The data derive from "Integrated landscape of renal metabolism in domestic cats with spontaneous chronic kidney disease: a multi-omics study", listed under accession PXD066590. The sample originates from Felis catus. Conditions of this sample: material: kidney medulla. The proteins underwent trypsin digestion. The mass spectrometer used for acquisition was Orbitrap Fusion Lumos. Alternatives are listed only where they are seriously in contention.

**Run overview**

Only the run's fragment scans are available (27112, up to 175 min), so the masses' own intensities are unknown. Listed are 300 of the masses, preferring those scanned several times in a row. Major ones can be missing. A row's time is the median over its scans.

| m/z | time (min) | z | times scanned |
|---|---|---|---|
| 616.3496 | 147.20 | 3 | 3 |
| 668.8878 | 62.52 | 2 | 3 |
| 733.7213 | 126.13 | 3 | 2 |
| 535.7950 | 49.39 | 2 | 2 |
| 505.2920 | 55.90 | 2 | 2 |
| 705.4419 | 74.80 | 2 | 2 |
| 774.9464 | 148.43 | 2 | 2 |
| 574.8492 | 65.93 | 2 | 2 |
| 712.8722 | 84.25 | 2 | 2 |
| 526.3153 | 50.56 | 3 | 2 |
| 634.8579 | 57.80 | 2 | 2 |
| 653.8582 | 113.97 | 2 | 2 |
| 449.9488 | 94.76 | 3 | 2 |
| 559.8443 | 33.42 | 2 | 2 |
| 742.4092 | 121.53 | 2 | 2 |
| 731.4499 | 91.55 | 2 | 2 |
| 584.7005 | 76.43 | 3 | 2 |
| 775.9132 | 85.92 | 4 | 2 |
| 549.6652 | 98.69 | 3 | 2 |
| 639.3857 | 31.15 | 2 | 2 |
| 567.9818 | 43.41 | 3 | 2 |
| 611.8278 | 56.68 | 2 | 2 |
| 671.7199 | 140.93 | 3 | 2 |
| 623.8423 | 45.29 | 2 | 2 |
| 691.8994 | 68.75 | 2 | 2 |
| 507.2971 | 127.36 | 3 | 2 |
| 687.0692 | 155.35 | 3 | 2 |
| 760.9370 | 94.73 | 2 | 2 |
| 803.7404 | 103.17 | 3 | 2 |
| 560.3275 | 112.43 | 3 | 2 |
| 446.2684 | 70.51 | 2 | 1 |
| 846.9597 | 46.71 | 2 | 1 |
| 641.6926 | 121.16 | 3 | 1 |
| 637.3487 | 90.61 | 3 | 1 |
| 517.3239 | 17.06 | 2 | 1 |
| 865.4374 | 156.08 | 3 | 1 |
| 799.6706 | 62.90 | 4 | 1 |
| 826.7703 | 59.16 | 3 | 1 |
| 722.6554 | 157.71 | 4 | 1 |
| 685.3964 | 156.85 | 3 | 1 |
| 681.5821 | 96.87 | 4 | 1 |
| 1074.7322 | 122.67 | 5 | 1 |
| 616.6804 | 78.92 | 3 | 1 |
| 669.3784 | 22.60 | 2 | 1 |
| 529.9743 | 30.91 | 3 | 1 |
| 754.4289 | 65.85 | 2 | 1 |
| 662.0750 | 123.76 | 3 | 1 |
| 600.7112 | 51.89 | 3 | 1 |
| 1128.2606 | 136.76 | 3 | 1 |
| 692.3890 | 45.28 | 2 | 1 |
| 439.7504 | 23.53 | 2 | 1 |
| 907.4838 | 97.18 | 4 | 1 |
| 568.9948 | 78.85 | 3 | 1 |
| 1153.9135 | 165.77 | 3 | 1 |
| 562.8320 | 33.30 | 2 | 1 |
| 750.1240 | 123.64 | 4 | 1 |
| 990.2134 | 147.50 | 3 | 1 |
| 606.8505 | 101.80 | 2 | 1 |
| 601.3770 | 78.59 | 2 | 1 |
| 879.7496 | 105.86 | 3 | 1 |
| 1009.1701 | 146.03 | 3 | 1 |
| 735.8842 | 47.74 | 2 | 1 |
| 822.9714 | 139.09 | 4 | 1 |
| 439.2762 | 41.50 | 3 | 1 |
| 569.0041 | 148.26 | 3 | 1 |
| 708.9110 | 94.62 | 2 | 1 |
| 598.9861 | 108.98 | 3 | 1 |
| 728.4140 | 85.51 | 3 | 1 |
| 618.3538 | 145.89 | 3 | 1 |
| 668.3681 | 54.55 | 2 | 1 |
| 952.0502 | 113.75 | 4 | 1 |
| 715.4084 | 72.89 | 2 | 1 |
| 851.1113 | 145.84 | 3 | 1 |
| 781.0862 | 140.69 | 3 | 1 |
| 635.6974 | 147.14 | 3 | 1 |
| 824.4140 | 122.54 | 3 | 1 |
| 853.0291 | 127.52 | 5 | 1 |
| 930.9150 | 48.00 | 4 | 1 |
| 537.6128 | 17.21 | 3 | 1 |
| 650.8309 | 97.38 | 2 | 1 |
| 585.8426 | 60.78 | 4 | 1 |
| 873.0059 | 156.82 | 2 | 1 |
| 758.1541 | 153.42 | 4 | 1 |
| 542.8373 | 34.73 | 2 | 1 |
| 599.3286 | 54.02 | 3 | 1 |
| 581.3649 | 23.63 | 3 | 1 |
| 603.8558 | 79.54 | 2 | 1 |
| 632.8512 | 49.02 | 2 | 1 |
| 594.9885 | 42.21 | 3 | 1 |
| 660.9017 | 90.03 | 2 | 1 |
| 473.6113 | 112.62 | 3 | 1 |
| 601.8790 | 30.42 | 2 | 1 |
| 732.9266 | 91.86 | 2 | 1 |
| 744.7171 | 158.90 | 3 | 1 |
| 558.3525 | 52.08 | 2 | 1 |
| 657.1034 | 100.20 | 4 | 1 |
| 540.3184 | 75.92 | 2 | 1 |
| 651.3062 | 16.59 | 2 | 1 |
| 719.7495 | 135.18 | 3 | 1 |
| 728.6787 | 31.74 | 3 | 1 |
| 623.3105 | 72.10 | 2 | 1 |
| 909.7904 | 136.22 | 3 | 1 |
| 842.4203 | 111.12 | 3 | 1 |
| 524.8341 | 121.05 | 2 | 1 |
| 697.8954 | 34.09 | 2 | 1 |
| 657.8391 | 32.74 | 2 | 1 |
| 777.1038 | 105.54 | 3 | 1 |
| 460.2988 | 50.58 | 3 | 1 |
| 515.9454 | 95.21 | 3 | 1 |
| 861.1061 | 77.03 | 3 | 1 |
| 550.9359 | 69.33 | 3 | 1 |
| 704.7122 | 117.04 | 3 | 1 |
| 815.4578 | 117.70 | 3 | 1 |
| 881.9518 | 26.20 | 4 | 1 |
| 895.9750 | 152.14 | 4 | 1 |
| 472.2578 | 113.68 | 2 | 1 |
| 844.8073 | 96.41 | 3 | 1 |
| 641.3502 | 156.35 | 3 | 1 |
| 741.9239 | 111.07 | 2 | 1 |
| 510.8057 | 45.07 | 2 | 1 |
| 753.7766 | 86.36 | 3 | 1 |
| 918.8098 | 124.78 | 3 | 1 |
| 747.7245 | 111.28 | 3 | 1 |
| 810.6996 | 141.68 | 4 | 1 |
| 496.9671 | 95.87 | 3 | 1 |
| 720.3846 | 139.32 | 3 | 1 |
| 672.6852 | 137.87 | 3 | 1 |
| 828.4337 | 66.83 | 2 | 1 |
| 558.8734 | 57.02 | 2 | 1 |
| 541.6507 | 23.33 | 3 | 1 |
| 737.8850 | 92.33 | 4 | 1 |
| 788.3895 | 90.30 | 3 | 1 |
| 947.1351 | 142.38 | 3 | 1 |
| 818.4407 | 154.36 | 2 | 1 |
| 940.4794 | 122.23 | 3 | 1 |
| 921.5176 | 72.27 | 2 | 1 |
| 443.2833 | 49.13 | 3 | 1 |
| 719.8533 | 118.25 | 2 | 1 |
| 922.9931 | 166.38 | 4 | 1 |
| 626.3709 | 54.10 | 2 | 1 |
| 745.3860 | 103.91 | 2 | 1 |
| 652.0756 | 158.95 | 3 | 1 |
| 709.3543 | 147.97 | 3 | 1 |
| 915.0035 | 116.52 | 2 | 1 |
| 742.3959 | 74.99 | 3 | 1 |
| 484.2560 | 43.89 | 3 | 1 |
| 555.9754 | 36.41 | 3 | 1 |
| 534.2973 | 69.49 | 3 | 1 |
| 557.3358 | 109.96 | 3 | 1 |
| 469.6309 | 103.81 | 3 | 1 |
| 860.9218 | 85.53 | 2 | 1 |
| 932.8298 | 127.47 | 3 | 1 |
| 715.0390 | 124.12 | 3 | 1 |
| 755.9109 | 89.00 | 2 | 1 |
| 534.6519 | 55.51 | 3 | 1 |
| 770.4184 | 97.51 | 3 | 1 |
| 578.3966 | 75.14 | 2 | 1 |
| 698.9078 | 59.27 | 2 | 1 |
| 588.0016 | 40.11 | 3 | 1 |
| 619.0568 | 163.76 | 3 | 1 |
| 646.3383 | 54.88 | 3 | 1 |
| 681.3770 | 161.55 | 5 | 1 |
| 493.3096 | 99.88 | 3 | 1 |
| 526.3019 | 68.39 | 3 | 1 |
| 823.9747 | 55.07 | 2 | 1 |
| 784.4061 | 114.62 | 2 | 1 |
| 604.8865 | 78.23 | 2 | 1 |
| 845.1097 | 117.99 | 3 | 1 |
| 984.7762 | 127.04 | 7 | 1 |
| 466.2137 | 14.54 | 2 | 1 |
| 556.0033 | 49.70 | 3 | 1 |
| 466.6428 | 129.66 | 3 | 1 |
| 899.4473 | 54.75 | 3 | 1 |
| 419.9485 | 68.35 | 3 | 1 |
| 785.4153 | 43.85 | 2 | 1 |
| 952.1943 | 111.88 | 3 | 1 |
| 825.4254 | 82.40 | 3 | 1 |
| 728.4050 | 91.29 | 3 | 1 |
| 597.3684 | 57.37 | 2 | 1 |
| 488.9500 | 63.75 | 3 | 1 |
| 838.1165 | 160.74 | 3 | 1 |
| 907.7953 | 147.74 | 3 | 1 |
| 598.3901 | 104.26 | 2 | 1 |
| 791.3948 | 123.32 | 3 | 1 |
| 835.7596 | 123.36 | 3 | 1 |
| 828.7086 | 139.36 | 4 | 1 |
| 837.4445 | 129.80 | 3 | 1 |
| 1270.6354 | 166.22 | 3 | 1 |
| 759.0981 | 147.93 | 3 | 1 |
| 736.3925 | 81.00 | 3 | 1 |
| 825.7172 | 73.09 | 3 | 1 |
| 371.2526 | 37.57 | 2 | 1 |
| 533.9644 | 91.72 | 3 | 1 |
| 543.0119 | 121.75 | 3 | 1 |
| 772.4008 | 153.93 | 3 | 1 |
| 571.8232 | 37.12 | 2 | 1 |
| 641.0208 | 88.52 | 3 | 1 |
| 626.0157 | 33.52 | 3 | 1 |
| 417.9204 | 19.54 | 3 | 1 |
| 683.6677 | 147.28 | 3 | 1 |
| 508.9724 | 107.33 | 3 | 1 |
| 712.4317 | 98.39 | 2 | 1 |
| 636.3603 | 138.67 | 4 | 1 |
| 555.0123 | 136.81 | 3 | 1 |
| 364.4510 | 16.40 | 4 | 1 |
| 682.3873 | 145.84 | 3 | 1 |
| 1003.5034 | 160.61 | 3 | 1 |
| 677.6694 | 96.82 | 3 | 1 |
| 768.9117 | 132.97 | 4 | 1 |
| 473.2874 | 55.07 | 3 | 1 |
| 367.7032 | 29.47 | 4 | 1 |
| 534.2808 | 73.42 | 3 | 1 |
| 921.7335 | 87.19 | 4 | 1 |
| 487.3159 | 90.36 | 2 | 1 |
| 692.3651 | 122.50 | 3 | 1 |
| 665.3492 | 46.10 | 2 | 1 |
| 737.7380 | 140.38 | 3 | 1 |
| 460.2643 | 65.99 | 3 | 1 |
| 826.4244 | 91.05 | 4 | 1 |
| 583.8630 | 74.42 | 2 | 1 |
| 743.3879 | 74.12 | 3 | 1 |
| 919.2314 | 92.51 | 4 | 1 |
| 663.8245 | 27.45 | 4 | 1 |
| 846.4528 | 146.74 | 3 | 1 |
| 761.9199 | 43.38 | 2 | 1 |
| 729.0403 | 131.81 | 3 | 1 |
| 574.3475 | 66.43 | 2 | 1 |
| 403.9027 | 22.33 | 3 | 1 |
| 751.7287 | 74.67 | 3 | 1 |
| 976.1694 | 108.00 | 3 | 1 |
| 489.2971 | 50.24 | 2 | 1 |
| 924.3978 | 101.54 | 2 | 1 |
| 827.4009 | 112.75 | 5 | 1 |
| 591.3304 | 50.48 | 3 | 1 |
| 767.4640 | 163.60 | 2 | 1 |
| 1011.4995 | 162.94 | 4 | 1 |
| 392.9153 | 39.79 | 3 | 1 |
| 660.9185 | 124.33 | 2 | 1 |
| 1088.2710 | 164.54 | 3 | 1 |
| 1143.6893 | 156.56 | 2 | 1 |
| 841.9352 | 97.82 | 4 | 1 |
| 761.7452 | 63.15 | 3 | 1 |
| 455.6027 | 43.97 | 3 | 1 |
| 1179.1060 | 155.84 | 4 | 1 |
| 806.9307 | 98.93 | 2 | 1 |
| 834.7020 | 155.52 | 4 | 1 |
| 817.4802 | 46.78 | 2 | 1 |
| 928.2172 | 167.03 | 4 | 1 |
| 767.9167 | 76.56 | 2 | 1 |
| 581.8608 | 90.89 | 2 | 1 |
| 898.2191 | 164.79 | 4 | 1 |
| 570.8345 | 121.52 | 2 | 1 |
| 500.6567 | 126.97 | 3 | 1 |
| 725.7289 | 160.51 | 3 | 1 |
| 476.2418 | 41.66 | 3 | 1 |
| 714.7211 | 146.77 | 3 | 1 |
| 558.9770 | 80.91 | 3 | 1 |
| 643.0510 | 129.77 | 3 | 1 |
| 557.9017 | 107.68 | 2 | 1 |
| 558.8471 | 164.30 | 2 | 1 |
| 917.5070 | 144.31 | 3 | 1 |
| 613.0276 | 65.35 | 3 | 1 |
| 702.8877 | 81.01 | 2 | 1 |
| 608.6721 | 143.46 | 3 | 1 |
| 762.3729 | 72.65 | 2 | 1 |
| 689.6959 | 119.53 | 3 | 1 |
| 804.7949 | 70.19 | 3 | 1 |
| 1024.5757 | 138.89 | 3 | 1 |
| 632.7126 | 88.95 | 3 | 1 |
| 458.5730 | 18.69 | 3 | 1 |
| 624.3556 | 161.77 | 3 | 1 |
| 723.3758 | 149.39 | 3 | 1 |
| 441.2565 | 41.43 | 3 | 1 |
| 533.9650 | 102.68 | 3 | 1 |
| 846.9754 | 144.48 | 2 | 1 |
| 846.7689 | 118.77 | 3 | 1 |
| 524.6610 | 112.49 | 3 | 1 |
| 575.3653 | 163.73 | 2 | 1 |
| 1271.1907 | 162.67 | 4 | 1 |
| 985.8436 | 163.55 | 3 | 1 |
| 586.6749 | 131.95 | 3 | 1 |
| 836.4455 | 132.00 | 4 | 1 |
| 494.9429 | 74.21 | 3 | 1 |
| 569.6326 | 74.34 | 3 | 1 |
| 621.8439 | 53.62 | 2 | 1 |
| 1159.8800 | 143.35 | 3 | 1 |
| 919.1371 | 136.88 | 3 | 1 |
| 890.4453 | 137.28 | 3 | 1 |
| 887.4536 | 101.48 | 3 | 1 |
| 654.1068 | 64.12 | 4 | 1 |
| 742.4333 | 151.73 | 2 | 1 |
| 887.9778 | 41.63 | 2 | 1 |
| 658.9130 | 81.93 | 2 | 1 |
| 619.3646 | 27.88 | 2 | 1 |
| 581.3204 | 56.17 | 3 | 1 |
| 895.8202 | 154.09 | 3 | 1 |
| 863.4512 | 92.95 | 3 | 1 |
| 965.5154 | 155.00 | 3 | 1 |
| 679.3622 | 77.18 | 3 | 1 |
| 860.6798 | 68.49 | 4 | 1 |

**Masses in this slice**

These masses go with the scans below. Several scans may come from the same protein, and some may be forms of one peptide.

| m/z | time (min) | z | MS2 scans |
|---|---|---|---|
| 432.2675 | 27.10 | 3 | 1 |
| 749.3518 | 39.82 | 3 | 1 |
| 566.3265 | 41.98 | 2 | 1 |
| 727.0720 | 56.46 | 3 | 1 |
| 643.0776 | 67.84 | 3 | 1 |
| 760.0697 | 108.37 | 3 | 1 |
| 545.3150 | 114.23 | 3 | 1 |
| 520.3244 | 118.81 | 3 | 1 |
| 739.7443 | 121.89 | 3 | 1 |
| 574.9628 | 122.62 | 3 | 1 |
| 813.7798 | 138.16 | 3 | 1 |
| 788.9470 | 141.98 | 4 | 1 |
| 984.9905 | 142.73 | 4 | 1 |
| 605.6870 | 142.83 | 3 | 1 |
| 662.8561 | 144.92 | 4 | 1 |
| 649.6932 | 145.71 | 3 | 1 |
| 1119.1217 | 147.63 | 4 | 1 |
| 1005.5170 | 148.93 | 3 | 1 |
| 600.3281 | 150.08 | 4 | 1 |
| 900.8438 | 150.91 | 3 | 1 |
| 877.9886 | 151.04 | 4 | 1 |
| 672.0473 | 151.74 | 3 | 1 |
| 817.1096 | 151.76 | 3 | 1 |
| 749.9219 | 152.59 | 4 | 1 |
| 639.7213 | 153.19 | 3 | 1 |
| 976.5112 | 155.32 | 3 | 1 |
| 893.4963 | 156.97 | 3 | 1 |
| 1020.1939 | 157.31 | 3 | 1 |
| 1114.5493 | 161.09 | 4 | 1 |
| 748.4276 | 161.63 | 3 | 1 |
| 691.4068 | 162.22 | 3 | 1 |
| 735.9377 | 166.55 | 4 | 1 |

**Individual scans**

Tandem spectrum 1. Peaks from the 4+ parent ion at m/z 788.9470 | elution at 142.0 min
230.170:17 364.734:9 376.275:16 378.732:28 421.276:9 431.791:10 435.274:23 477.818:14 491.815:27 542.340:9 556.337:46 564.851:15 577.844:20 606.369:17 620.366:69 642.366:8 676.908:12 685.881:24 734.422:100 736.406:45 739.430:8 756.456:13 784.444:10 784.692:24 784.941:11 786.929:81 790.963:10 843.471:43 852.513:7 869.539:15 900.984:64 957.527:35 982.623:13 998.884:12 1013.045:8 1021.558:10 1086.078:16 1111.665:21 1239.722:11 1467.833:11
Possible sequences:
- [+229.1629]-RIQEIIEQLDITTSEYEK[+229.1629]EK[+229.1629]	99%
From: 60 kDa heat shock protein, mitochondrial (A0ABI7YC12)
Marked peaks:
  230.170 whole tag
  376.275 y1
  378.732 b4^2
  431.791 y3^2
  435.274 b5^2
  491.815 b6^2
  556.337 b7^2
  577.844 y5^2
  620.366 b8^2
  642.366 y6^2
  676.908 b9^2
  685.881 y7^2
  734.422 b10^2
  736.406 y8^2
  739.430 b4-NH3
  756.456 b4
  784.444 p-H2O^4
  784.692 p-NH3^4
  784.941 p-NH3^4 13C
  786.929 y9^2
  790.963 b11^2
  843.471 y10^2
  852.513 b5-NH3
  869.539 b5
  900.984 y11^2
  957.527 y12^2
  982.623 b6
  1013.045 y13-NH3^2
  1021.558 y13^2
  1086.078 y14^2
  1111.665 b7
  1239.722 b8
  1467.833 b10

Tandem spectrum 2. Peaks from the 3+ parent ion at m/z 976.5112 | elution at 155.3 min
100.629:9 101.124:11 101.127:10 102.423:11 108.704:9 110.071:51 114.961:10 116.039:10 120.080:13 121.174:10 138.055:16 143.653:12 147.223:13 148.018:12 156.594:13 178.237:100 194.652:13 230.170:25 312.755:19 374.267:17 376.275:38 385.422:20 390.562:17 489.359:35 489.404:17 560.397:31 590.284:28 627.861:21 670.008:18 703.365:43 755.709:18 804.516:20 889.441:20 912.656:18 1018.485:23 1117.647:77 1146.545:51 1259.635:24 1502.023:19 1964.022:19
Possible sequences:
- [+229.1629]-AC[+57.0215]ELWEQILWDHPTDMLALK[+229.1629]	99%
From: Tetratricopeptide repeat protein 38 (TTC38, A0ABI8A2M0)
Marked peaks:
  110.071 imm H
  230.170 whole tag
  376.275 y1
  489.359 y2
  560.397 y3
  590.284 b3
  627.861 y9^2
  703.365 b4
  804.516 y5
  889.441 b5
  1018.485 b6
  1117.647 y8
  1146.545 b7
  1259.635 b8

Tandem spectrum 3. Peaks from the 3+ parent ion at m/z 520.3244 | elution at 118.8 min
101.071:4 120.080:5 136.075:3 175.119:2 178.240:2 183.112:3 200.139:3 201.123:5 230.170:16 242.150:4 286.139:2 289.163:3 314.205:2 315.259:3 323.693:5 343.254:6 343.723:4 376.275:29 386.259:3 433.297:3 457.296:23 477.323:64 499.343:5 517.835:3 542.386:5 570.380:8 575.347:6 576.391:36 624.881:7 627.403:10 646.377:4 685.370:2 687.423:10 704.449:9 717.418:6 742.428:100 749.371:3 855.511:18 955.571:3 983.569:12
Possible sequences:
- [+229.1629]-LNIGDLQVTK[+229.1629]	99%
From: 26S proteasome non-ATPase regulatory subunit 13 (PSMD13, A0ABI7W4U7)
Marked peaks:
  101.071 imm Q
  183.112 internal VT-H2O
  201.123 internal VT
  230.170 whole tag
  242.150 internal LQ
  286.139 internal IGD
  315.259 a1
  343.254 b1
  343.723 y4-H2O^2
  376.275 y1
  457.296 b2
  477.323 y2
  542.386 a3
  570.380 b3
  576.391 y3
  627.403 b4
  687.423 y4-NH3
  704.449 y4
  742.428 b5
  855.511 b6
  955.571 a7
  983.569 b7

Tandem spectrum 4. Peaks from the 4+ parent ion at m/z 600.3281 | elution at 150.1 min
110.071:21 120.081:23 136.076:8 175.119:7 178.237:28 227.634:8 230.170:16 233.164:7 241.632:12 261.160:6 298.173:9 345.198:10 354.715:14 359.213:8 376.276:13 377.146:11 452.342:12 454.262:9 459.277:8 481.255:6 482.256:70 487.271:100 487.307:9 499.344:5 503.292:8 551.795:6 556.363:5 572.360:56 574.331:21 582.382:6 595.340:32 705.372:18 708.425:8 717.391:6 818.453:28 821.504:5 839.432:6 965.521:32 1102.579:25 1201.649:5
Possible sequences:
- [+229.1629]-DHILLFNDVHFLMASLGAR	99%
From: Tetratricopeptide repeat protein 38 (TTC38, A0ABI8A2M0)
Marked peaks:
  110.071 imm H
  120.081 imm F
  175.119 y1
  230.170 whole tag
  233.164 internal LF-CO
  241.632 b2^2
  261.160 internal LF
  298.173 b3^2
  345.198 b1
  354.715 b4^2
  377.146 internal FND
  454.262 a2
  482.256 b2
  503.292 y5
  551.795 y10^2
  574.331 y6
  595.340 b3
  705.372 y7
  708.425 b4
  717.391 b10^2
  818.453 y8
  821.504 b5
  965.521 y9
  1102.579 y10
  1201.649 y11

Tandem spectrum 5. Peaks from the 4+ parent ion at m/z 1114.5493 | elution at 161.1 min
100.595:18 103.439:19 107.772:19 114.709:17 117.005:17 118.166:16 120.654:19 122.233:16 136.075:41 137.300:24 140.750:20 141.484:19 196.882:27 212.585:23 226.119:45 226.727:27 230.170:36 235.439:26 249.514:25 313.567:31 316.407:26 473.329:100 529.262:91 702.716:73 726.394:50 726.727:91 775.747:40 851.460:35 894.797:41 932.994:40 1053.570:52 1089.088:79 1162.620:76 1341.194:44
Possible sequences:
- [+229.1629]-K[+229.1629]EPEERPTFEYLQAFLEDYFTSTEPQYQPGENL selected as M+1	60%
From: Tyrosine-protein kinase (SRC, A0ABI8A6B0), if the peptide is right
Marked peaks:
  136.075 imm Y
  226.119 internal PQ
  230.170 whole tag
  529.262 y5
  702.716 b13^3
  726.394 b14^3
  726.727 b14^3 13C
  851.460 b10^2
  932.994 b11^2
  1053.570 b13^2
  1089.088 b14^2
  1162.620 b15^2
  1341.194 b18^2

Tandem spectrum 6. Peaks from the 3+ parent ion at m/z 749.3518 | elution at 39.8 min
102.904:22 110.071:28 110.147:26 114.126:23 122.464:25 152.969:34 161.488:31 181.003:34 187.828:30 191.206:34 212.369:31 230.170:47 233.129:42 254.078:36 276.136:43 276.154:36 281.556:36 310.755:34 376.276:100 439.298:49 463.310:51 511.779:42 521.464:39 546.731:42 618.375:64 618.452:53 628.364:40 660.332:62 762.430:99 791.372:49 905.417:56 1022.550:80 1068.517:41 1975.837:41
Possible sequences:
- [+229.1629]-MGGGGAMNM[+15.9949]GDPYGSGGQK[+229.1629]	90%
From: RRM domain-containing protein (SFPQ, A0ABI7ZG06)
Marked peaks:
  230.170 whole tag
  376.276 y1
  511.779 y8^2
  618.375 y4
  660.332 b6
  762.430 y6
  791.372 b7
  905.417 b8
  1022.550 y8

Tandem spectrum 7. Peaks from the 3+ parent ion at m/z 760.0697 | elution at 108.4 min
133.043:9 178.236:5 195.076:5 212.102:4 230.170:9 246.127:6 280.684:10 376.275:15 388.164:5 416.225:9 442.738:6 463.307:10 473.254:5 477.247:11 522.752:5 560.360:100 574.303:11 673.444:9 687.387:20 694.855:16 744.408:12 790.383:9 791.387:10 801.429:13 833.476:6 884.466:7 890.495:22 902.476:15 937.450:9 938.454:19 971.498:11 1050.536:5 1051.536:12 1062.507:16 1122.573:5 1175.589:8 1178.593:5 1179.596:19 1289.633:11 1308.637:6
Possible sequences:
- [+229.1629]-NETLGGTC[+57.0215]LNVGC[+57.0215]IPSK[+229.1629]	99%
From: Dihydrolipoyl dehydrogenase (DLD, A0ABI7X6D9)
Marked peaks:
  133.043 imm C(cam)
  230.170 whole tag
  280.684 y3^2
  376.275 y1
  388.164 internal C[+57.0215]LN
  463.307 y2
  473.254 b2
  560.360 y3
  574.303 b3
  673.444 y4
  687.387 b4
  744.408 b5
  801.429 b6
  833.476 y5
  884.466 b7-H2O
  890.495 y6
  902.476 b7
  1062.507 b8
  1175.589 b9
  1289.633 b10

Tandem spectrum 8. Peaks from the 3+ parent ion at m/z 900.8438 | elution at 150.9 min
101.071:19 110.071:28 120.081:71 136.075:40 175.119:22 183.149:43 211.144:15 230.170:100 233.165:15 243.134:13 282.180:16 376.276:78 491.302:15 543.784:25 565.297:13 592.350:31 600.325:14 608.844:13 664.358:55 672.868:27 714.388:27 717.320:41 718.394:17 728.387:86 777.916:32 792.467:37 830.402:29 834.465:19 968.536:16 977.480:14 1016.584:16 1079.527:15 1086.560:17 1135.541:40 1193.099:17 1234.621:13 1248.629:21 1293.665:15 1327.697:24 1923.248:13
Possible sequences:
- [+229.1629]-LREEEAELQQVLQLSLTDK[+229.1629]	99%
From: Ankyrin repeat domain-containing protein (ANKRD13A, A0ABI7ZR97)
Marked peaks:
  101.071 imm Q
  230.170 whole tag
  376.276 y1
  491.302 y2
  543.784 b7^2
  592.350 y3
  600.325 b8^2
  664.358 b9^2
  728.387 b10^2
  777.916 b11^2
  792.467 y5
  834.465 b12^2
  1016.584 y7-NH3
  1086.560 b7
  1327.697 b9

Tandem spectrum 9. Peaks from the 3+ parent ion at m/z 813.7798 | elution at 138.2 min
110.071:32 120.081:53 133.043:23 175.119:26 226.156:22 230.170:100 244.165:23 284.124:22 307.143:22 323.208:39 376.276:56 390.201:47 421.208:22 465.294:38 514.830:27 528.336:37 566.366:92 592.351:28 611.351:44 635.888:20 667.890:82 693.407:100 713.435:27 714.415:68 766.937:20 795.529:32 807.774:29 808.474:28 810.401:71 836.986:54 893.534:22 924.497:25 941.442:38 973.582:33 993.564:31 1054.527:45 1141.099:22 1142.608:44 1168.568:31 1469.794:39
Possible sequences:
- [+229.1629]-NVK[+229.1629]EVLEDFAEDSEK[+229.1629]	99%
From: Dynamin-like GTPase OPA1, mitochondrial (OPA1, A0ABI7ZJL2)
Marked peaks:
  120.081 imm F
  230.170 whole tag
  376.276 y1
  465.294 b4^2
  514.830 b5^2
  592.351 y3
  635.888 b7^2
  693.407 b8^2
  766.937 b9^2
  807.774 p-H2O^3
  924.497 b12^2
  1054.527 y7

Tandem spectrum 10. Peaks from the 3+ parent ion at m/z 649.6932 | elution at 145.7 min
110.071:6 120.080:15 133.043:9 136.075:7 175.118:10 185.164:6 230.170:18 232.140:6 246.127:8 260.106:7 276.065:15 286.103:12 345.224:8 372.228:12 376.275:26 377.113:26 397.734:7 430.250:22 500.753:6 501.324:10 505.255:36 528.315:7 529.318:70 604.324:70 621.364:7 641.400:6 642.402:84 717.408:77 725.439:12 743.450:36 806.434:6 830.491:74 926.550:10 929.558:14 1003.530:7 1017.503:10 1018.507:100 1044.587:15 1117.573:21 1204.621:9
Possible sequences:
- [+229.1629]-AEVITC[+57.0215]DVLLVC[+57.0215]IGR	99%
From: Dihydrolipoyl dehydrogenase (DLD, A0ABI7X6D9)
Marked peaks:
  133.043 imm C(cam)
  175.118 y1
  230.170 whole tag
  232.140 y2
  260.106 internal VC[+57.0215]
  276.065 internal C[+57.0215]D
  345.224 y3
  377.113 internal TC[+57.0215]D
  430.250 b2
  501.324 a3
  505.255 y4
  529.318 b3
  604.324 y5
  642.402 b4
  717.408 y6
  725.439 b5-H2O
  743.450 b5
  830.491 y7
  929.558 y8
  1018.507 b7
  1044.587 y9
  1117.573 b8
  1204.621 y10

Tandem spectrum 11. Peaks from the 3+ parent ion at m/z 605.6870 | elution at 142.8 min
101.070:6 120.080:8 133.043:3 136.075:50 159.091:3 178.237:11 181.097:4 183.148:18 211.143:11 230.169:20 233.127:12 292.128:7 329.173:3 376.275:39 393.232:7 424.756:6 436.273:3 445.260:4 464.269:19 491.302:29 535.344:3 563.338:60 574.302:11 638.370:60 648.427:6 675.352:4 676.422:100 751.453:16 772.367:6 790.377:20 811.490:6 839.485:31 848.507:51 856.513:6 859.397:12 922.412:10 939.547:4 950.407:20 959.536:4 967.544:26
Possible sequences:
- [+229.1629]-YAVLYQPLFDK[+229.1629]	99%
From: Nucleosome assembly protein 1 like 1 (NAP1L1, A0ABI7WVD6)
Marked peaks:
  101.070 imm Q
  120.080 imm F
  136.075 imm Y
  183.148 internal PL-CO
  211.143 internal PL
  230.169 whole tag
  292.128 internal YQ
  376.275 y1
  393.232 b1
  424.756 y5^2
  436.273 a2
  464.269 b2
  491.302 y2
  535.344 a3
  563.338 b3
  638.370 y3
  648.427 a4
  676.422 b4
  751.453 y4
  811.490 a5
  839.485 b5
  848.507 y5
  939.547 a6
  959.536 y6-NH3
  967.544 b6

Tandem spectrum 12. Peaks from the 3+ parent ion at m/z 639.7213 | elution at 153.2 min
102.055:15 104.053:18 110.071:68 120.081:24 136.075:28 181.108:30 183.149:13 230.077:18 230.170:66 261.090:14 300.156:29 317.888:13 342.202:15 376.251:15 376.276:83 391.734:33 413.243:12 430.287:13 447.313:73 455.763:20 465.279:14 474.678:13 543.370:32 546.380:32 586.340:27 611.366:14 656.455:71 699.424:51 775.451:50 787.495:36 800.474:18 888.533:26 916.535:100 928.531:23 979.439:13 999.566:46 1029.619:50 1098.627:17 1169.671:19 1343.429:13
Possible sequences: no confident match

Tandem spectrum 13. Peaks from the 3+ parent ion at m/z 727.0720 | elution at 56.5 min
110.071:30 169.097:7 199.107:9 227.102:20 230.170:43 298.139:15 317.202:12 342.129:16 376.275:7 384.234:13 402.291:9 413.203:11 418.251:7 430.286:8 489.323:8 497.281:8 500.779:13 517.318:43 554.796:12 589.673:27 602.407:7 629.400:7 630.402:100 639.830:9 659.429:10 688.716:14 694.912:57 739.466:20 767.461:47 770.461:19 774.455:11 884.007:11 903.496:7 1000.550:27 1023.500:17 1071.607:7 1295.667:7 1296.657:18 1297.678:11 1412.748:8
Possible sequences:
- [+229.1629]-STVLHPEDSTLK[+229.1629]PAEP	99%
From: Ammonium transporter Rh type C (RHCG, A0ABI7XR08)
Marked peaks:
  110.071 imm H
  169.097 internal PA
  227.102 y2-H2O
  230.170 whole tag
  298.139 y3-H2O
  317.202 b1
  342.129 internal PED
  384.234 b5^2
  413.203 y4
  418.251 b2
  489.323 a3
  497.281 b7^2
  517.318 b3
  554.796 b8^2
  602.407 a4
  630.402 b4
  639.830 b10-H2O^2
  659.429 internal STLK[+229.1629]
  739.466 a5
  767.461 b5
  770.461 y5
  884.007 b12^2
  1296.657 b10
  1297.678 y10-H2O
  1412.748 y11

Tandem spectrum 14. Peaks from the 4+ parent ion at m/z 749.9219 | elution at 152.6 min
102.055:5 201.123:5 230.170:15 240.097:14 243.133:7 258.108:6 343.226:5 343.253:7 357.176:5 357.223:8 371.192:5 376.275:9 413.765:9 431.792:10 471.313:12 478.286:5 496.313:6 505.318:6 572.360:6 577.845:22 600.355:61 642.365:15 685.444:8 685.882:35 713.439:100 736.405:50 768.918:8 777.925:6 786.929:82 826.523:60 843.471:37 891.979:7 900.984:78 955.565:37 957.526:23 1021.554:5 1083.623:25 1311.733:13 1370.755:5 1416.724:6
Compared with scan 1, this peptide measures about 156.10 Da lighter. The peaks in common include that scan's y6^2, y7^2, y8^2, y9^2, y10^2, y11^2, y12^2 and y13^2. Moved by the same mass: scan 1's b4 to 600.355 (b3 here), b5 to 713.439 (b4 here), b6 to 826.523 (b5 here), b7 to 955.565 (b6 here), b8 to 1083.623 (b7 here).
Possible sequences:
- [+229.1629]-IQEIIEQLDITTSEYEK[+229.1629]EK[+229.1629]	99%
From: 60 kDa heat shock protein, mitochondrial (A0ABI7YC12)
Marked peaks:
  102.055 imm E
  230.170 whole tag
  240.097 internal QE-H2O
  243.133 internal EI
  258.108 internal QE
  343.253 b1
  357.176 internal QLD
  371.192 internal QEI
  376.275 y1
  431.792 y3^2
  471.313 b2
  496.313 y4^2
  505.318 y2
  572.360 a3
  577.845 y5^2
  600.355 b3
  642.365 y6^2
  685.444 a4
  685.882 y7^2
  713.439 b4
  736.405 y8^2
  777.925 y9-H2O^2
  786.929 y9^2
  826.523 b5
  843.471 y10^2
  891.979 y11-H2O^2
  900.984 y11^2
  955.565 b6
  957.526 y12^2
  1021.554 y13^2
  1083.623 b7
  1311.733 b9
  1370.755 y7

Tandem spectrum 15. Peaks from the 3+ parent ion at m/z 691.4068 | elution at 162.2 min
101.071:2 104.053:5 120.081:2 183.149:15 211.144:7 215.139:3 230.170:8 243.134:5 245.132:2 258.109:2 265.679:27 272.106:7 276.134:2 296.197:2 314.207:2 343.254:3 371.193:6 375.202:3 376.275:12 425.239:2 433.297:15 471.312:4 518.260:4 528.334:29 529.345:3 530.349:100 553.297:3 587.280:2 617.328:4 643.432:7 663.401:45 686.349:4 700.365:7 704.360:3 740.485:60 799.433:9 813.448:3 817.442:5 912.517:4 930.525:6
Possible sequences:
- LEQFVSILMASIPLPGK[+229.1629]	99%
From: Purine nucleoside phosphorylase (PNP, A0ABI7XWD4)
Marked peaks:
  101.071 imm Q
  104.053 imm M
  120.081 imm F
  183.149 internal IP-CO
  211.144 internal IP
  215.139 a2
  230.170 whole tag
  243.134 b2
  245.132 internal LM
  258.109 internal EQ
  265.679 y3^2
  276.134 internal QF
  296.197 internal SIL-H2O
  314.207 internal SIL
  371.193 b3
  375.202 internal QFV
  376.275 y1
  433.297 y2
  518.260 b4
  530.349 y3
  617.328 b5
  643.432 y4
  686.349 b6-H2O
  704.360 b6
  740.485 y5
  799.433 b7-H2O
  817.442 b7
  912.517 b8-H2O
  930.525 b8

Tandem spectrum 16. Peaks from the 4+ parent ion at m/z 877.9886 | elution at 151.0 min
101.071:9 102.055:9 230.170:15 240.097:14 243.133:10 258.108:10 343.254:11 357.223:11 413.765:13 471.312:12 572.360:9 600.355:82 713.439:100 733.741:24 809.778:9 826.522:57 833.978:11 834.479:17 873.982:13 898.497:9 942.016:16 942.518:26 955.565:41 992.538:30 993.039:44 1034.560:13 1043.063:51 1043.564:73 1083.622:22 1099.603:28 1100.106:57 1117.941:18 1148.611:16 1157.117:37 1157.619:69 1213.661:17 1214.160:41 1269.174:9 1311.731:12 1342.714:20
Against scan 14, this peptide measures about 512.27 Da heavier. The peaks in common include scan 14's b1, b2, b3, b4, b5, b6, b7 and b9. Shifted by that mass, divided by the ion's charge: that scan's y5^2 to 833.978 (y9^2 here), y6^2 to 898.497 (y10^2 here), y7^2 to 942.016 (y11^2 here), y8^2 to 992.538 (y12^2 here), y9^2 to 1043.063 (y13^2 here).
Possible sequences:
- [+229.1629]-IQEIIEQLDITTSEYEK[+229.1629]EK[+229.1629]LNER	99%
From: 60 kDa heat shock protein, mitochondrial (A0ABI7YC12)
Marked peaks:
  101.071 imm Q
  102.055 imm E
  230.170 whole tag
  240.097 internal QE-H2O
  243.133 internal EI
  258.108 internal QE
  343.254 b1
  471.312 b2
  572.360 a3
  600.355 b3
  713.439 b4
  826.522 b5
  833.978 y9^2
  834.479 y9^2 13C
  898.497 y10^2
  942.016 y11^2
  942.518 y11^2 13C
  955.565 b6
  992.538 y12^2
  993.039 y12^2 13C
  1043.063 y13^2
  1043.564 y13^2 13C
  1083.622 b7
  1099.603 y14^2
  1100.106 y14^2 13C
  1148.611 y15-NH3^2
  1157.117 y15^2
  1157.619 y15^2 13C
  1213.661 y16^2
  1214.160 y16^2 13C
  1269.174 y17-NH3^2
  1311.731 b9

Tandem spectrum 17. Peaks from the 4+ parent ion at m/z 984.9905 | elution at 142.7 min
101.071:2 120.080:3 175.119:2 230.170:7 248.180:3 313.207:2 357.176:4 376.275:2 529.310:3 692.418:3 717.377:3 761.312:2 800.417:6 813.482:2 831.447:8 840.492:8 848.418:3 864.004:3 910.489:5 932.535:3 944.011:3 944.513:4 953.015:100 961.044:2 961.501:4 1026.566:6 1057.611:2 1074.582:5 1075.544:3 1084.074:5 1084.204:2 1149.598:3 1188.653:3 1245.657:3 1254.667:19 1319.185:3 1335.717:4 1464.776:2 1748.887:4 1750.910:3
Possible sequences:
- LDQAPGSPSSC[+57.0215]SLEPLMDMGHTLEWK[+229.1629]PLTPASVR	90%
From: Endoglin (ENG, A0ABI8ALR9)
Marked peaks:
  101.071 imm Q
  175.119 y1
  230.170 whole tag
  357.176 b3
  529.310 y5
  692.418 y10^2
  813.482 y12^2
  840.492 y8
  864.004 y13^2
  932.535 y14^2
  961.044 y15^2
  1026.566 y16^2
  1084.074 y17^2
  1149.598 y18^2
  1245.657 y20-H2O^2
  1254.667 y20^2
  1319.185 y21^2

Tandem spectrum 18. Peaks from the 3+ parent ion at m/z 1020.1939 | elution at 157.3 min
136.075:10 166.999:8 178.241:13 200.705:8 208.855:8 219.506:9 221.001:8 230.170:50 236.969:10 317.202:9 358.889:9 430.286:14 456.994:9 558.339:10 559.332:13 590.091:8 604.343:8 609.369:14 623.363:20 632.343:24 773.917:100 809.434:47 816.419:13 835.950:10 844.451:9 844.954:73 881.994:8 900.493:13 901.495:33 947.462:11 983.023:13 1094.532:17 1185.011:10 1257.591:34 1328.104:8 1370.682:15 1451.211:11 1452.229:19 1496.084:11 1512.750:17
Possible sequences:
- [+229.1629]-SISDK[+229.1629]QQWDAAIYFMEEALQAR	99%
From: Dynamin-like GTPase OPA1, mitochondrial (OPA1, A0ABI7ZJL2)
Marked peaks:
  136.075 imm Y
  230.170 whole tag
  317.202 b1
  430.286 b2
  558.339 y5
  559.332 b6^2
  623.363 b7^2
  632.343 b4
  773.917 b9^2
  809.434 b10^2
  816.419 y7
  835.950 b11-H2O^2
  844.954 b11^2
  901.495 b12^2
  947.462 y8
  983.023 b13^2
  1094.532 y9
  1257.591 y10
  1370.682 y11
  1512.750 y13

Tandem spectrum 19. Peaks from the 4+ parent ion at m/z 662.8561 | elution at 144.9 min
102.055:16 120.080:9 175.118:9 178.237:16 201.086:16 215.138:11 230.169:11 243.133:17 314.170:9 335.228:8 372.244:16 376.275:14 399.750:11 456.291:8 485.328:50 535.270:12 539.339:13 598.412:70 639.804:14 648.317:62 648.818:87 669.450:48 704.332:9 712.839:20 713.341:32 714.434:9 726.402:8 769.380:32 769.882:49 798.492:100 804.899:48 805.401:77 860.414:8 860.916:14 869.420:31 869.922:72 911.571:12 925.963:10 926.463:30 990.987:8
Possible sequences:
- [+229.1629]-AALLAELEALEPEALREHC[+57.0215]QR	99%
From: UDP-N-acetylglucosamine pyrophosphorylase 1 like 1 (UAP1L1, A0ABI7Z7D8)
Marked peaks:
  102.055 imm E
  175.118 y1
  201.086 internal AE
  215.138 internal EL-CO
  230.169 whole tag
  243.133 internal EL
  314.170 internal LAE
  372.244 b2
  485.328 b3
  535.270 y8^2
  598.412 b4
  639.804 y10-NH3^2
  648.317 y10^2
  648.818 y10^2 13C
  669.450 b5
  704.332 y11-NH3^2
  712.839 y11^2
  713.341 y11^2 13C
  769.380 y12^2
  769.882 y12^2 13C
  798.492 b6
  804.899 y13^2
  805.401 y13^2 13C
  860.414 y14-H2O^2
  860.916 y14-H2O^2 13C
  869.420 y14^2
  911.571 b7
  925.963 y15^2

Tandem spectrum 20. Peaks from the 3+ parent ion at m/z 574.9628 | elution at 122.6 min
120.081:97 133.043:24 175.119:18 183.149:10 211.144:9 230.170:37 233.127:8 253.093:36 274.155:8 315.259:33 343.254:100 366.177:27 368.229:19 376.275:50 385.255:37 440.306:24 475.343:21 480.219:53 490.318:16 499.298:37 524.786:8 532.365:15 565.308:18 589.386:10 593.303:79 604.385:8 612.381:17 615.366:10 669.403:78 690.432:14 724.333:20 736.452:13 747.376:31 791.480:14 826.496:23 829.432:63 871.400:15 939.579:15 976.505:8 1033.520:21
Possible sequences:
- DHINLPGFC[+57.0215]GLNPLR	99%
From: Purine nucleoside phosphorylase (PNP, A0ABI7XWD4)
Marked peaks:
  120.081 imm F
  133.043 imm C(cam)
  175.119 y1
  183.149 internal LP-CO
  211.144 internal LP
  253.093 b2
  366.177 b3
  368.229 y3-NH3
  385.255 y3
  480.219 b4
  499.298 y4
  565.308 a5
  593.303 b5
  612.381 y5
  669.403 y6
  747.376 b7
  829.432 y7
  976.505 y8
  1033.520 y9

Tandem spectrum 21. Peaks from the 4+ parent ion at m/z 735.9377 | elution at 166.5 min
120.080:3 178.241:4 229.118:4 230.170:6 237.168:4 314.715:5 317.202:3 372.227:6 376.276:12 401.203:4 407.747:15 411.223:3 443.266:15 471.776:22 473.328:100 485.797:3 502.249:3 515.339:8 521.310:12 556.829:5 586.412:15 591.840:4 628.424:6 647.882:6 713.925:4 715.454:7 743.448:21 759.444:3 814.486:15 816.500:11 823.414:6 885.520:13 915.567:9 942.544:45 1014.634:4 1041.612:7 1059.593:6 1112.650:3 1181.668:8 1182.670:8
Possible sequences:
- [+229.1629]-TALLDAAGVASLLTTAEVVVTEIPK[+229.1629]	99%
From: 60 kDa heat shock protein, mitochondrial (A0ABI7YC12)
Marked peaks:
  229.118 internal LD
  230.170 whole tag
  237.168 y2^2
  376.276 y1
  401.203 internal TAEV
  473.328 y2
  515.339 b3
  586.412 y3
  628.424 b4
  715.454 y4
  743.448 b5
  814.486 b6
  816.500 y5
  885.520 b7
  915.567 y6
  942.544 b8
  1014.634 y7
  1041.612 b9
  1112.650 b10
  1181.668 b11-H2O
  1182.670 b11-H2O 13C

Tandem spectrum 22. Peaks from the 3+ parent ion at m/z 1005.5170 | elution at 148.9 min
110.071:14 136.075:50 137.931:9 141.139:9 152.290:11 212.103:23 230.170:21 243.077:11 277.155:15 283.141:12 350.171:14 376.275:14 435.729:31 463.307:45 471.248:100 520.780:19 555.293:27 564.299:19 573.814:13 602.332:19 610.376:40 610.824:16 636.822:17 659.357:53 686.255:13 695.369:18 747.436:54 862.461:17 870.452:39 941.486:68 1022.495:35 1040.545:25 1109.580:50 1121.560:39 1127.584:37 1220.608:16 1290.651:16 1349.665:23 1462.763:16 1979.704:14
Possible sequences:
- [+229.1629]-DLSGGPNAVSYVYLEVVC[+57.0215]DHFSK[+229.1629]	99%
From: Anaphylatoxin-like domain-containing protein (A0ABI7X0R5)
Marked peaks:
  110.071 imm H
  136.075 imm Y
  212.103 internal PN
  230.170 whole tag
  277.155 internal YL
  283.141 internal PNA
  350.171 internal VSY
  376.275 y1
  463.307 y2
  602.332 b4
  610.376 y3
  610.824 y8^2
  659.357 b5
  747.436 y4
  862.461 y5
  870.452 b7
  941.486 b8
  1022.495 y6
  1040.545 b9
  1109.580 b10-H2O
  1121.560 y7
  1127.584 b10
  1290.651 b11
  1349.665 y9
  1462.763 y10

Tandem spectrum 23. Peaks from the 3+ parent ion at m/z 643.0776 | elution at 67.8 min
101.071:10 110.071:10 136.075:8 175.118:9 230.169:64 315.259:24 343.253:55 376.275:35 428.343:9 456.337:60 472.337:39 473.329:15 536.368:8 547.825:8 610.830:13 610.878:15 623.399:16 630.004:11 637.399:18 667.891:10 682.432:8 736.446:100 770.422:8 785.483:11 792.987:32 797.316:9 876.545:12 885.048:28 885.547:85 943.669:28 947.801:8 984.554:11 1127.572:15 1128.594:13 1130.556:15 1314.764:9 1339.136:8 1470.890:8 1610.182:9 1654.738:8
Possible sequences:
- [+229.1629]-LLPESSQPLK[+229.1629]K[+229.1629]	99%
From: Thioredoxin domain-containing protein (TMX1, A0ABI7WIG3)
Marked peaks:
  101.071 imm Q
  230.169 whole tag
  315.259 a1
  343.253 b1
  376.275 y1
  428.343 a2
  456.337 b2
  472.337 y4^2
  536.368 y5^2
  623.399 y7^2
  637.399 p-NH3^3
  682.432 b4
  736.446 y9^2
  792.987 y10^2
  943.669 y4
  984.554 b7

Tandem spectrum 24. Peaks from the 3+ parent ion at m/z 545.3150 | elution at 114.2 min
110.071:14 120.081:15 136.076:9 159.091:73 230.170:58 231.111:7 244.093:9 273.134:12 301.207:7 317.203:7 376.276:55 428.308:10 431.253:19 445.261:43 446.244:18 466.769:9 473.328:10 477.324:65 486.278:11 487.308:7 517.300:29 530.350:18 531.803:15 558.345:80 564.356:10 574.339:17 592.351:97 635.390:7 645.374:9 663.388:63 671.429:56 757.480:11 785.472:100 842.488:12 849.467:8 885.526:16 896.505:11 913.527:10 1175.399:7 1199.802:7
Possible sequences:
- [+229.1629]-SQLLNWADTK[+229.1629]	99%
From: Endoglin (ENG, A0ABI8ALR9)
Marked peaks:
  159.091 imm W
  230.170 whole tag
  317.203 b1
  376.276 y1
  445.261 b2
  477.324 y2
  530.350 a3
  558.345 b3
  574.339 y3-H2O
  592.351 y3
  645.374 y4-H2O
  663.388 y4
  671.429 b4
  757.480 a5
  785.472 b5
  849.467 y5

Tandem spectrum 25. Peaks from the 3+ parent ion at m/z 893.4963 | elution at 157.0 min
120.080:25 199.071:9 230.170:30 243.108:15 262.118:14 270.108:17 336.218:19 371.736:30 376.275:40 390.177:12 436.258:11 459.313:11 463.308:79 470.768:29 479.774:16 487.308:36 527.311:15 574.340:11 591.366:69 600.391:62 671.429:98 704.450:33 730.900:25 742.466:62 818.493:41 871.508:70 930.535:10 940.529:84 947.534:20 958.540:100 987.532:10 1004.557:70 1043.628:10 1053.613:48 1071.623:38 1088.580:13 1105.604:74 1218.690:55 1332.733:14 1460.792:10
Possible sequences:
- [+229.1629]-SGILAAESIFNQLTGENLQSK[+229.1629]	99%
From: Electron transfer flavoprotein-ubiquinone oxidoreductase (ETFDH, U5Q9M7)
Marked peaks:
  120.080 imm F
  230.170 whole tag
  243.108 internal NQ
  262.118 internal FN
  376.275 y1
  390.177 internal FNQ
  459.313 a3
  463.308 y2
  487.308 b3
  574.340 y3-NH3
  591.366 y3
  600.391 b4
  671.429 b5
  704.450 y4
  730.900 y11^2
  742.466 b6
  818.493 y5
  871.508 b7
  940.529 b8-H2O
  947.534 y6
  958.540 b8
  987.532 y7-NH3
  1004.557 y7
  1043.628 a9
  1053.613 b9-H2O
  1071.623 b9
  1088.580 y8-NH3
  1105.604 y8
  1218.690 b10
  1332.733 b11
  1460.792 b12

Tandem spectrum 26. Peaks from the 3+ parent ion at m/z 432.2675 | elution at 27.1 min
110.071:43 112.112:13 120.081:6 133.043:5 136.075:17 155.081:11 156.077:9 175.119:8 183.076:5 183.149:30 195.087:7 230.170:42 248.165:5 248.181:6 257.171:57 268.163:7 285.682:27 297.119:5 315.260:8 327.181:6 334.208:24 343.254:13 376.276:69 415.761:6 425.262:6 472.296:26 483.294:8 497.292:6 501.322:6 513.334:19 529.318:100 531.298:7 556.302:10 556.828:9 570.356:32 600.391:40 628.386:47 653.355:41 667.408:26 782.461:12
Possible sequences:
- [+229.1629]-LEGVPGHK[+229.1629]	99%
From: Endoglin (ENG, A0ABI8ALR9)
Marked peaks:
  110.071 imm H
  155.081 internal PG
  195.087 internal GH
  230.170 whole tag
  257.171 y2^2
  285.682 y3^2
  315.260 a1
  334.208 y4^2
  343.254 b1
  376.276 y1
  472.296 b2
  501.322 a3
  513.334 y2
  529.318 b3
  570.356 y3
  600.391 a4
  628.386 b4
  667.408 y4
  782.461 b6

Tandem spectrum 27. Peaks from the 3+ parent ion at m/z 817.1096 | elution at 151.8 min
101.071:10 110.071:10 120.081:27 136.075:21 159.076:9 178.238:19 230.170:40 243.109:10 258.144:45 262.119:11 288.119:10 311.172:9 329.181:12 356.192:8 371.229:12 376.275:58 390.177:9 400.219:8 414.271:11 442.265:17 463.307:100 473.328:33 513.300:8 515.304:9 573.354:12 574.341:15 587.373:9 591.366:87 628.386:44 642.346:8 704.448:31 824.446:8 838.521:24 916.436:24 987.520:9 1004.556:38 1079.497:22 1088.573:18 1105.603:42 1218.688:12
Relative to scan 25, this peptide measures about 229.16 Da lighter. Recurring here: that scan's y1, y2, y3, y4, y7 and y8. Shifted by that mass: scan 25's b3 to 258.144, b4 to 371.229, b5 to 442.265, b6 to 513.300, b7 to 642.346.
Possible sequences:
- SGILAAESIFNQLTGENLQSK[+229.1629]	99%
From: Electron transfer flavoprotein-ubiquinone oxidoreductase (ETFDH, U5Q9M7)
Marked peaks:
  101.071 imm Q
  120.081 imm F
  159.076 internal TG
  230.170 whole tag
  243.109 internal NQ
  258.144 b3
  262.119 internal FN
  288.119 internal AES
  311.172 internal LQS-H2O
  329.181 internal LQS
  356.192 internal NQL
  371.229 b4
  376.275 y1
  390.177 internal FNQ
  400.219 internal QLTG
  414.271 a5
  442.265 b5
  463.307 y2
  513.300 b6
  573.354 y3-H2O
  574.341 y3-NH3
  591.366 y3
  642.346 b7
  704.448 y4
  824.446 b9-H2O
  1004.556 y7
  1088.573 y8-NH3
  1105.603 y8
  1218.688 y9

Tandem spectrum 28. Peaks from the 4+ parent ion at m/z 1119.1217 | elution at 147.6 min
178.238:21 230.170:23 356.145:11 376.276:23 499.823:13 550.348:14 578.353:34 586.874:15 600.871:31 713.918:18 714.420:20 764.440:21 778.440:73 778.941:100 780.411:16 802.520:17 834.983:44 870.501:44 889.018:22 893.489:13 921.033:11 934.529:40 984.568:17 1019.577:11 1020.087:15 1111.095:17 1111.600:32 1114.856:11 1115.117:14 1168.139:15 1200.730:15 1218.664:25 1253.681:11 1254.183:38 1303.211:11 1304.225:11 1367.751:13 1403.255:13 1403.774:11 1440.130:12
Possible sequences:
- [+229.1629]-QSK[+229.1629]PVTTPEEIAQVATISANGDK[+229.1629]EIGNIISDAMK[+229.1629] selected as M+1	55%
- [+229.1629]-QSK[+229.1629]PVTTPEEIAQVATISAN[+0.9840]GDK[+229.1629]EIGNIISDAMK[+229.1629]	30%
From: 60 kDa heat shock protein, mitochondrial (A0ABI7YC12)
Marked peaks for the first candidate:
  230.170 whole tag
  356.145 internal PEE
  376.276 y1
  499.823 b5^2
  550.348 b6^2
  578.353 y3
  600.871 b7^2
  713.918 b9^2
  714.420 b9^2 13C
  778.440 b10^2
  778.941 b10^2 13C
  780.411 y5
  802.520 b3
  834.983 b11^2
  870.501 b12^2
  889.018 y12^2
  893.489 y6
  934.529 b13^2
  1019.577 b15^2
  1020.087 b15^2 13C
  1111.095 y17^2
  1111.600 y17^2 13C
  1200.730 b7
  1253.681 y20^2
  1254.183 b20-NH3^2
  1303.211 y21^2

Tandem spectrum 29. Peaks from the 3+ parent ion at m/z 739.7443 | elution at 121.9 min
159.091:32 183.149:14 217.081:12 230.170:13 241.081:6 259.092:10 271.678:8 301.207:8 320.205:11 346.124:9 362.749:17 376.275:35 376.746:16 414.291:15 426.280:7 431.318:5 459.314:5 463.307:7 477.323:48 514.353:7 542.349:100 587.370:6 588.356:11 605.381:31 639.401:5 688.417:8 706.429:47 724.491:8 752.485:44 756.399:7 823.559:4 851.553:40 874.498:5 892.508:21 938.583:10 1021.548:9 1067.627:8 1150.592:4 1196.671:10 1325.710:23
Possible sequences:
- [+229.1629]-ALQPIVSEEEWTQTK[+229.1629]	99%
From: Choline/carnitine acyltransferase domain-containing protein (CRAT, A0ABI7XV32)
Marked peaks:
  159.091 imm W
  217.081 internal SE
  230.170 whole tag
  241.081 internal EE-H2O
  259.092 internal EE
  301.207 b1
  346.124 internal SEE
  376.275 y1
  414.291 b2
  459.314 y2-H2O
  477.323 y2
  514.353 a3
  542.349 b3
  587.370 y3-H2O
  588.356 y3-NH3
  605.381 y3
  639.401 b4
  688.417 y4-H2O
  706.429 y4
  724.491 a5
  752.485 b5
  823.559 a6
  851.553 b6
  874.498 y5-H2O
  892.508 y5
  938.583 b7
  1021.548 y6
  1067.627 b8
  1150.592 y7
  1196.671 b9
  1325.710 b10

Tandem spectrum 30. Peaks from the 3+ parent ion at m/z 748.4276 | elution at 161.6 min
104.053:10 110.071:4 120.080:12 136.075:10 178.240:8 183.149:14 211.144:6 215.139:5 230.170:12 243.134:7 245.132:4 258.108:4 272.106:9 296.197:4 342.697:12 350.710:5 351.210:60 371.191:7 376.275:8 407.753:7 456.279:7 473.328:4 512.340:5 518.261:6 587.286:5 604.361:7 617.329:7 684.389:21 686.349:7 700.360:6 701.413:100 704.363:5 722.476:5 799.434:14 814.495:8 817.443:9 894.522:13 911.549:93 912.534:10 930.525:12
Relative to scan 15, this peptide measures about 171.06 Da heavier. Shared peaks include that scan's b2, b3, b4, b5, b6, b7 and b8. Shifted by that mass, divided by the ion's charge: scan 15's y2 to 604.361 (y4 here), y3 to 701.413 (y5 here), y3^2 to 351.210 (y5^2 here), y4 to 814.495 (y6 here), y5 to 911.549 (y7 here).
Possible sequences:
- LEQFVSILMASIPLPGK[+229.1629]GN	99%
From: Purine nucleoside phosphorylase (PNP, A0ABI7XWD4)
Marked peaks:
  104.053 imm M
  120.080 imm F
  183.149 internal IP-CO
  211.144 internal IP
  215.139 a2
  230.170 whole tag
  243.134 b2
  245.132 internal LM
  258.108 internal EQ
  342.697 y5-NH3^2
  351.210 y5^2
  371.191 b3
  407.753 y6^2
  456.279 y7^2
  512.340 internal PGK[+229.1629]
  518.261 b4
  604.361 y4
  617.329 b5
  684.389 y5-NH3
  686.349 b6-H2O
  701.413 y5
  704.363 b6
  722.476 internal PLPGK[+229.1629]
  799.434 b7-H2O
  814.495 y6
  817.443 b7
  894.522 y7-NH3
  911.549 y7
  930.525 b8

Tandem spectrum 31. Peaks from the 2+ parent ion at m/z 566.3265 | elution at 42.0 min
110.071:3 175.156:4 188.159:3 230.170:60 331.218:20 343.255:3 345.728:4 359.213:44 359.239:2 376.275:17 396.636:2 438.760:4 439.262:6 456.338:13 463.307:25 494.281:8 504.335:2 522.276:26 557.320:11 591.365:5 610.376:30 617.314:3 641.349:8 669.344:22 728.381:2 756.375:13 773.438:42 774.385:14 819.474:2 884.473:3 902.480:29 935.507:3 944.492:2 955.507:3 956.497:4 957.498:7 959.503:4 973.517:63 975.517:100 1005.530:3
Possible sequences: unassigned

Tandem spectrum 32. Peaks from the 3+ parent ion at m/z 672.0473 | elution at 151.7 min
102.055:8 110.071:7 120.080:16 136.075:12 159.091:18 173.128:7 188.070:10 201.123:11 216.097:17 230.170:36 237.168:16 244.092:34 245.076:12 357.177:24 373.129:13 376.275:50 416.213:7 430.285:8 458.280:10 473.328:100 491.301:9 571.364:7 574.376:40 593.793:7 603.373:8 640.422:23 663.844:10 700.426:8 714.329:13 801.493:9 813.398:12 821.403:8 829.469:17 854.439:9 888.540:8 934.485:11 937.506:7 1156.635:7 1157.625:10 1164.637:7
Possible sequences:
- NEILDEVISLSQVTPK[+229.1629]	99%
From: Dynamin-like GTPase OPA1, mitochondrial (OPA1, A0ABI7ZJL2)
Marked peaks:
  102.055 imm E
  173.128 internal IS-CO
  201.123 internal IS
  216.097 a2
  230.170 whole tag
  237.168 y2^2
  244.092 b2
  245.076 internal DE
  357.177 b3
  376.275 y1
  416.213 internal SLSQ
  473.328 y2
  574.376 y3
  714.329 b6
  813.398 b7
  888.540 y6

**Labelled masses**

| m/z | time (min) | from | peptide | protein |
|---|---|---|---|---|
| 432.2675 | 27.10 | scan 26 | [+229.1629]-LEGVPGHK[+229.1629] | ENG |
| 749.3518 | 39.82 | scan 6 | [+229.1629]-MGGGGAMNM[+15.9949]GDPYGSGGQK[+229.1629] | SFPQ |
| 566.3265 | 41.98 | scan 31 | no label | - |
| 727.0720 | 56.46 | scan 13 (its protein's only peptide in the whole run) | [+229.1629]-STVLHPEDSTLK[+229.1629]PAEP | RHCG (rests on one peptide) |
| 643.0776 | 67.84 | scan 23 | [+229.1629]-LLPESSQPLK[+229.1629]K[+229.1629] | TMX1 |
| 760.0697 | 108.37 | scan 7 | [+229.1629]-NETLGGTC[+57.0215]LNVGC[+57.0215]IPSK[+229.1629] | DLD |
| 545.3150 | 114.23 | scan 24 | [+229.1629]-SQLLNWADTK[+229.1629] | ENG |
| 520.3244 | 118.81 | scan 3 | [+229.1629]-LNIGDLQVTK[+229.1629] | PSMD13 |
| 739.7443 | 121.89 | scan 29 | [+229.1629]-ALQPIVSEEEWTQTK[+229.1629] | CRAT |
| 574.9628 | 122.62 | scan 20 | DHINLPGFC[+57.0215]GLNPLR | PNP |
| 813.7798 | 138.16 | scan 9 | [+229.1629]-NVK[+229.1629]EVLEDFAEDSEK[+229.1629] | OPA1 |
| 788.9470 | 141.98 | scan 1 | [+229.1629]-RIQEIIEQLDITTSEYEK[+229.1629]EK[+229.1629] | 60 kDa heat shock protein, mitochondrial (A0ABI7YC12) |
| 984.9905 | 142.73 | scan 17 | LDQAPGSPSSC[+57.0215]SLEPLMDMGHTLEWK[+229.1629]PLTPASVR | ENG |
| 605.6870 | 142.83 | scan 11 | [+229.1629]-YAVLYQPLFDK[+229.1629] | NAP1L1 |
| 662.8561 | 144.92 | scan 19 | [+229.1629]-AALLAELEALEPEALREHC[+57.0215]QR | UAP1L1 |
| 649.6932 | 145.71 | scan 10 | [+229.1629]-AEVITC[+57.0215]DVLLVC[+57.0215]IGR | DLD |
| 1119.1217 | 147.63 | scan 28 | [+229.1629]-QSK[+229.1629]PVTTPEEIAQVATISANGDK[+229.1629]EIGNIISDAMK[+229.1629] selected as M+1 (modification uncertain) | 60 kDa heat shock protein, mitochondrial (A0ABI7YC12) |
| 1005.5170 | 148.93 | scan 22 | [+229.1629]-DLSGGPNAVSYVYLEVVC[+57.0215]DHFSK[+229.1629] | Anaphylatoxin-like domain-containing protein (A0ABI7X0R5) |
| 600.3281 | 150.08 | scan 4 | [+229.1629]-DHILLFNDVHFLMASLGAR | TTC38 |
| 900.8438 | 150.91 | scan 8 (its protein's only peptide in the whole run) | [+229.1629]-LREEEAELQQVLQLSLTDK[+229.1629] | ANKRD13A (rests on one peptide) |
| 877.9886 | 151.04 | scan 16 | [+229.1629]-IQEIIEQLDITTSEYEK[+229.1629]EK[+229.1629]LNER | 60 kDa heat shock protein, mitochondrial (A0ABI7YC12) |
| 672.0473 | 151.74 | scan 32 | NEILDEVISLSQVTPK[+229.1629] | OPA1 |
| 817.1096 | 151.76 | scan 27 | SGILAAESIFNQLTGENLQSK[+229.1629] | ETFDH |
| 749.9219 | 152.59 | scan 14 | [+229.1629]-IQEIIEQLDITTSEYEK[+229.1629]EK[+229.1629] | 60 kDa heat shock protein, mitochondrial (A0ABI7YC12) |
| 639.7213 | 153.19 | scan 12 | no label | - |
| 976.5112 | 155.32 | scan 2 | [+229.1629]-AC[+57.0215]ELWEQILWDHPTDMLALK[+229.1629] | TTC38 |
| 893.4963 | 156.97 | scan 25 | [+229.1629]-SGILAAESIFNQLTGENLQSK[+229.1629] | ETFDH |
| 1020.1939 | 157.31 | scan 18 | [+229.1629]-SISDK[+229.1629]QQWDAAIYFMEEALQAR | OPA1 |
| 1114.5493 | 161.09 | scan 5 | [+229.1629]-K[+229.1629]EPEERPTFEYLQAFLEDYFTSTEPQYQPGENL selected as M+1 (uncertain) | SRC, if the peptide is right |
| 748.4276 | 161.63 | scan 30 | LEQFVSILMASIPLPGK[+229.1629]GN | PNP |
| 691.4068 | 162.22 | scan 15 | LEQFVSILMASIPLPGK[+229.1629] | PNP |
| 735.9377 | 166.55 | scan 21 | [+229.1629]-TALLDAAGVASLLTTAEVVVTEIPK[+229.1629] | 60 kDa heat shock protein, mitochondrial (A0ABI7YC12) |

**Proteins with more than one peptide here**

- Scans 1, 14, 16, 21 and 28: 5 peptides of 60 kDa heat shock protein, mitochondrial (A0ABI7YC12). These scans cover residues 158-191, 360-383 and 517-541 of its 563 residues.
- Scans 2 and 4: 2 peptides of Tetratricopeptide repeat protein 38 (TTC38, A0ABI8A2M0). These scans cover residues 127-146 and 286-304 of its 429 residues.
- Scans 7 and 10: 2 peptides of Dihydrolipoyl dehydrogenase (DLD, A0ABI7X6D9). These scans cover residues 73-89 and 301-315 of its 509 residues.
- Scans 9, 18 and 32: 3 peptides of Dynamin-like GTPase OPA1, mitochondrial (OPA1, A0ABI7ZJL2). These scans cover residues 654-669, 789-810 and 964-978 of its 1015 residues.
- Scans 15, 20 and 30: 3 peptides of Purine nucleoside phosphorylase (PNP, A0ABI7XWD4). These scans cover residues 148-162 and 285-303 of its 303 residues.
- Scans 17, 24 and 26: 3 peptides of Endoglin (ENG, A0ABI8ALR9). These scans cover residues 369-378, 397-430 and 434-441 of its 878 residues.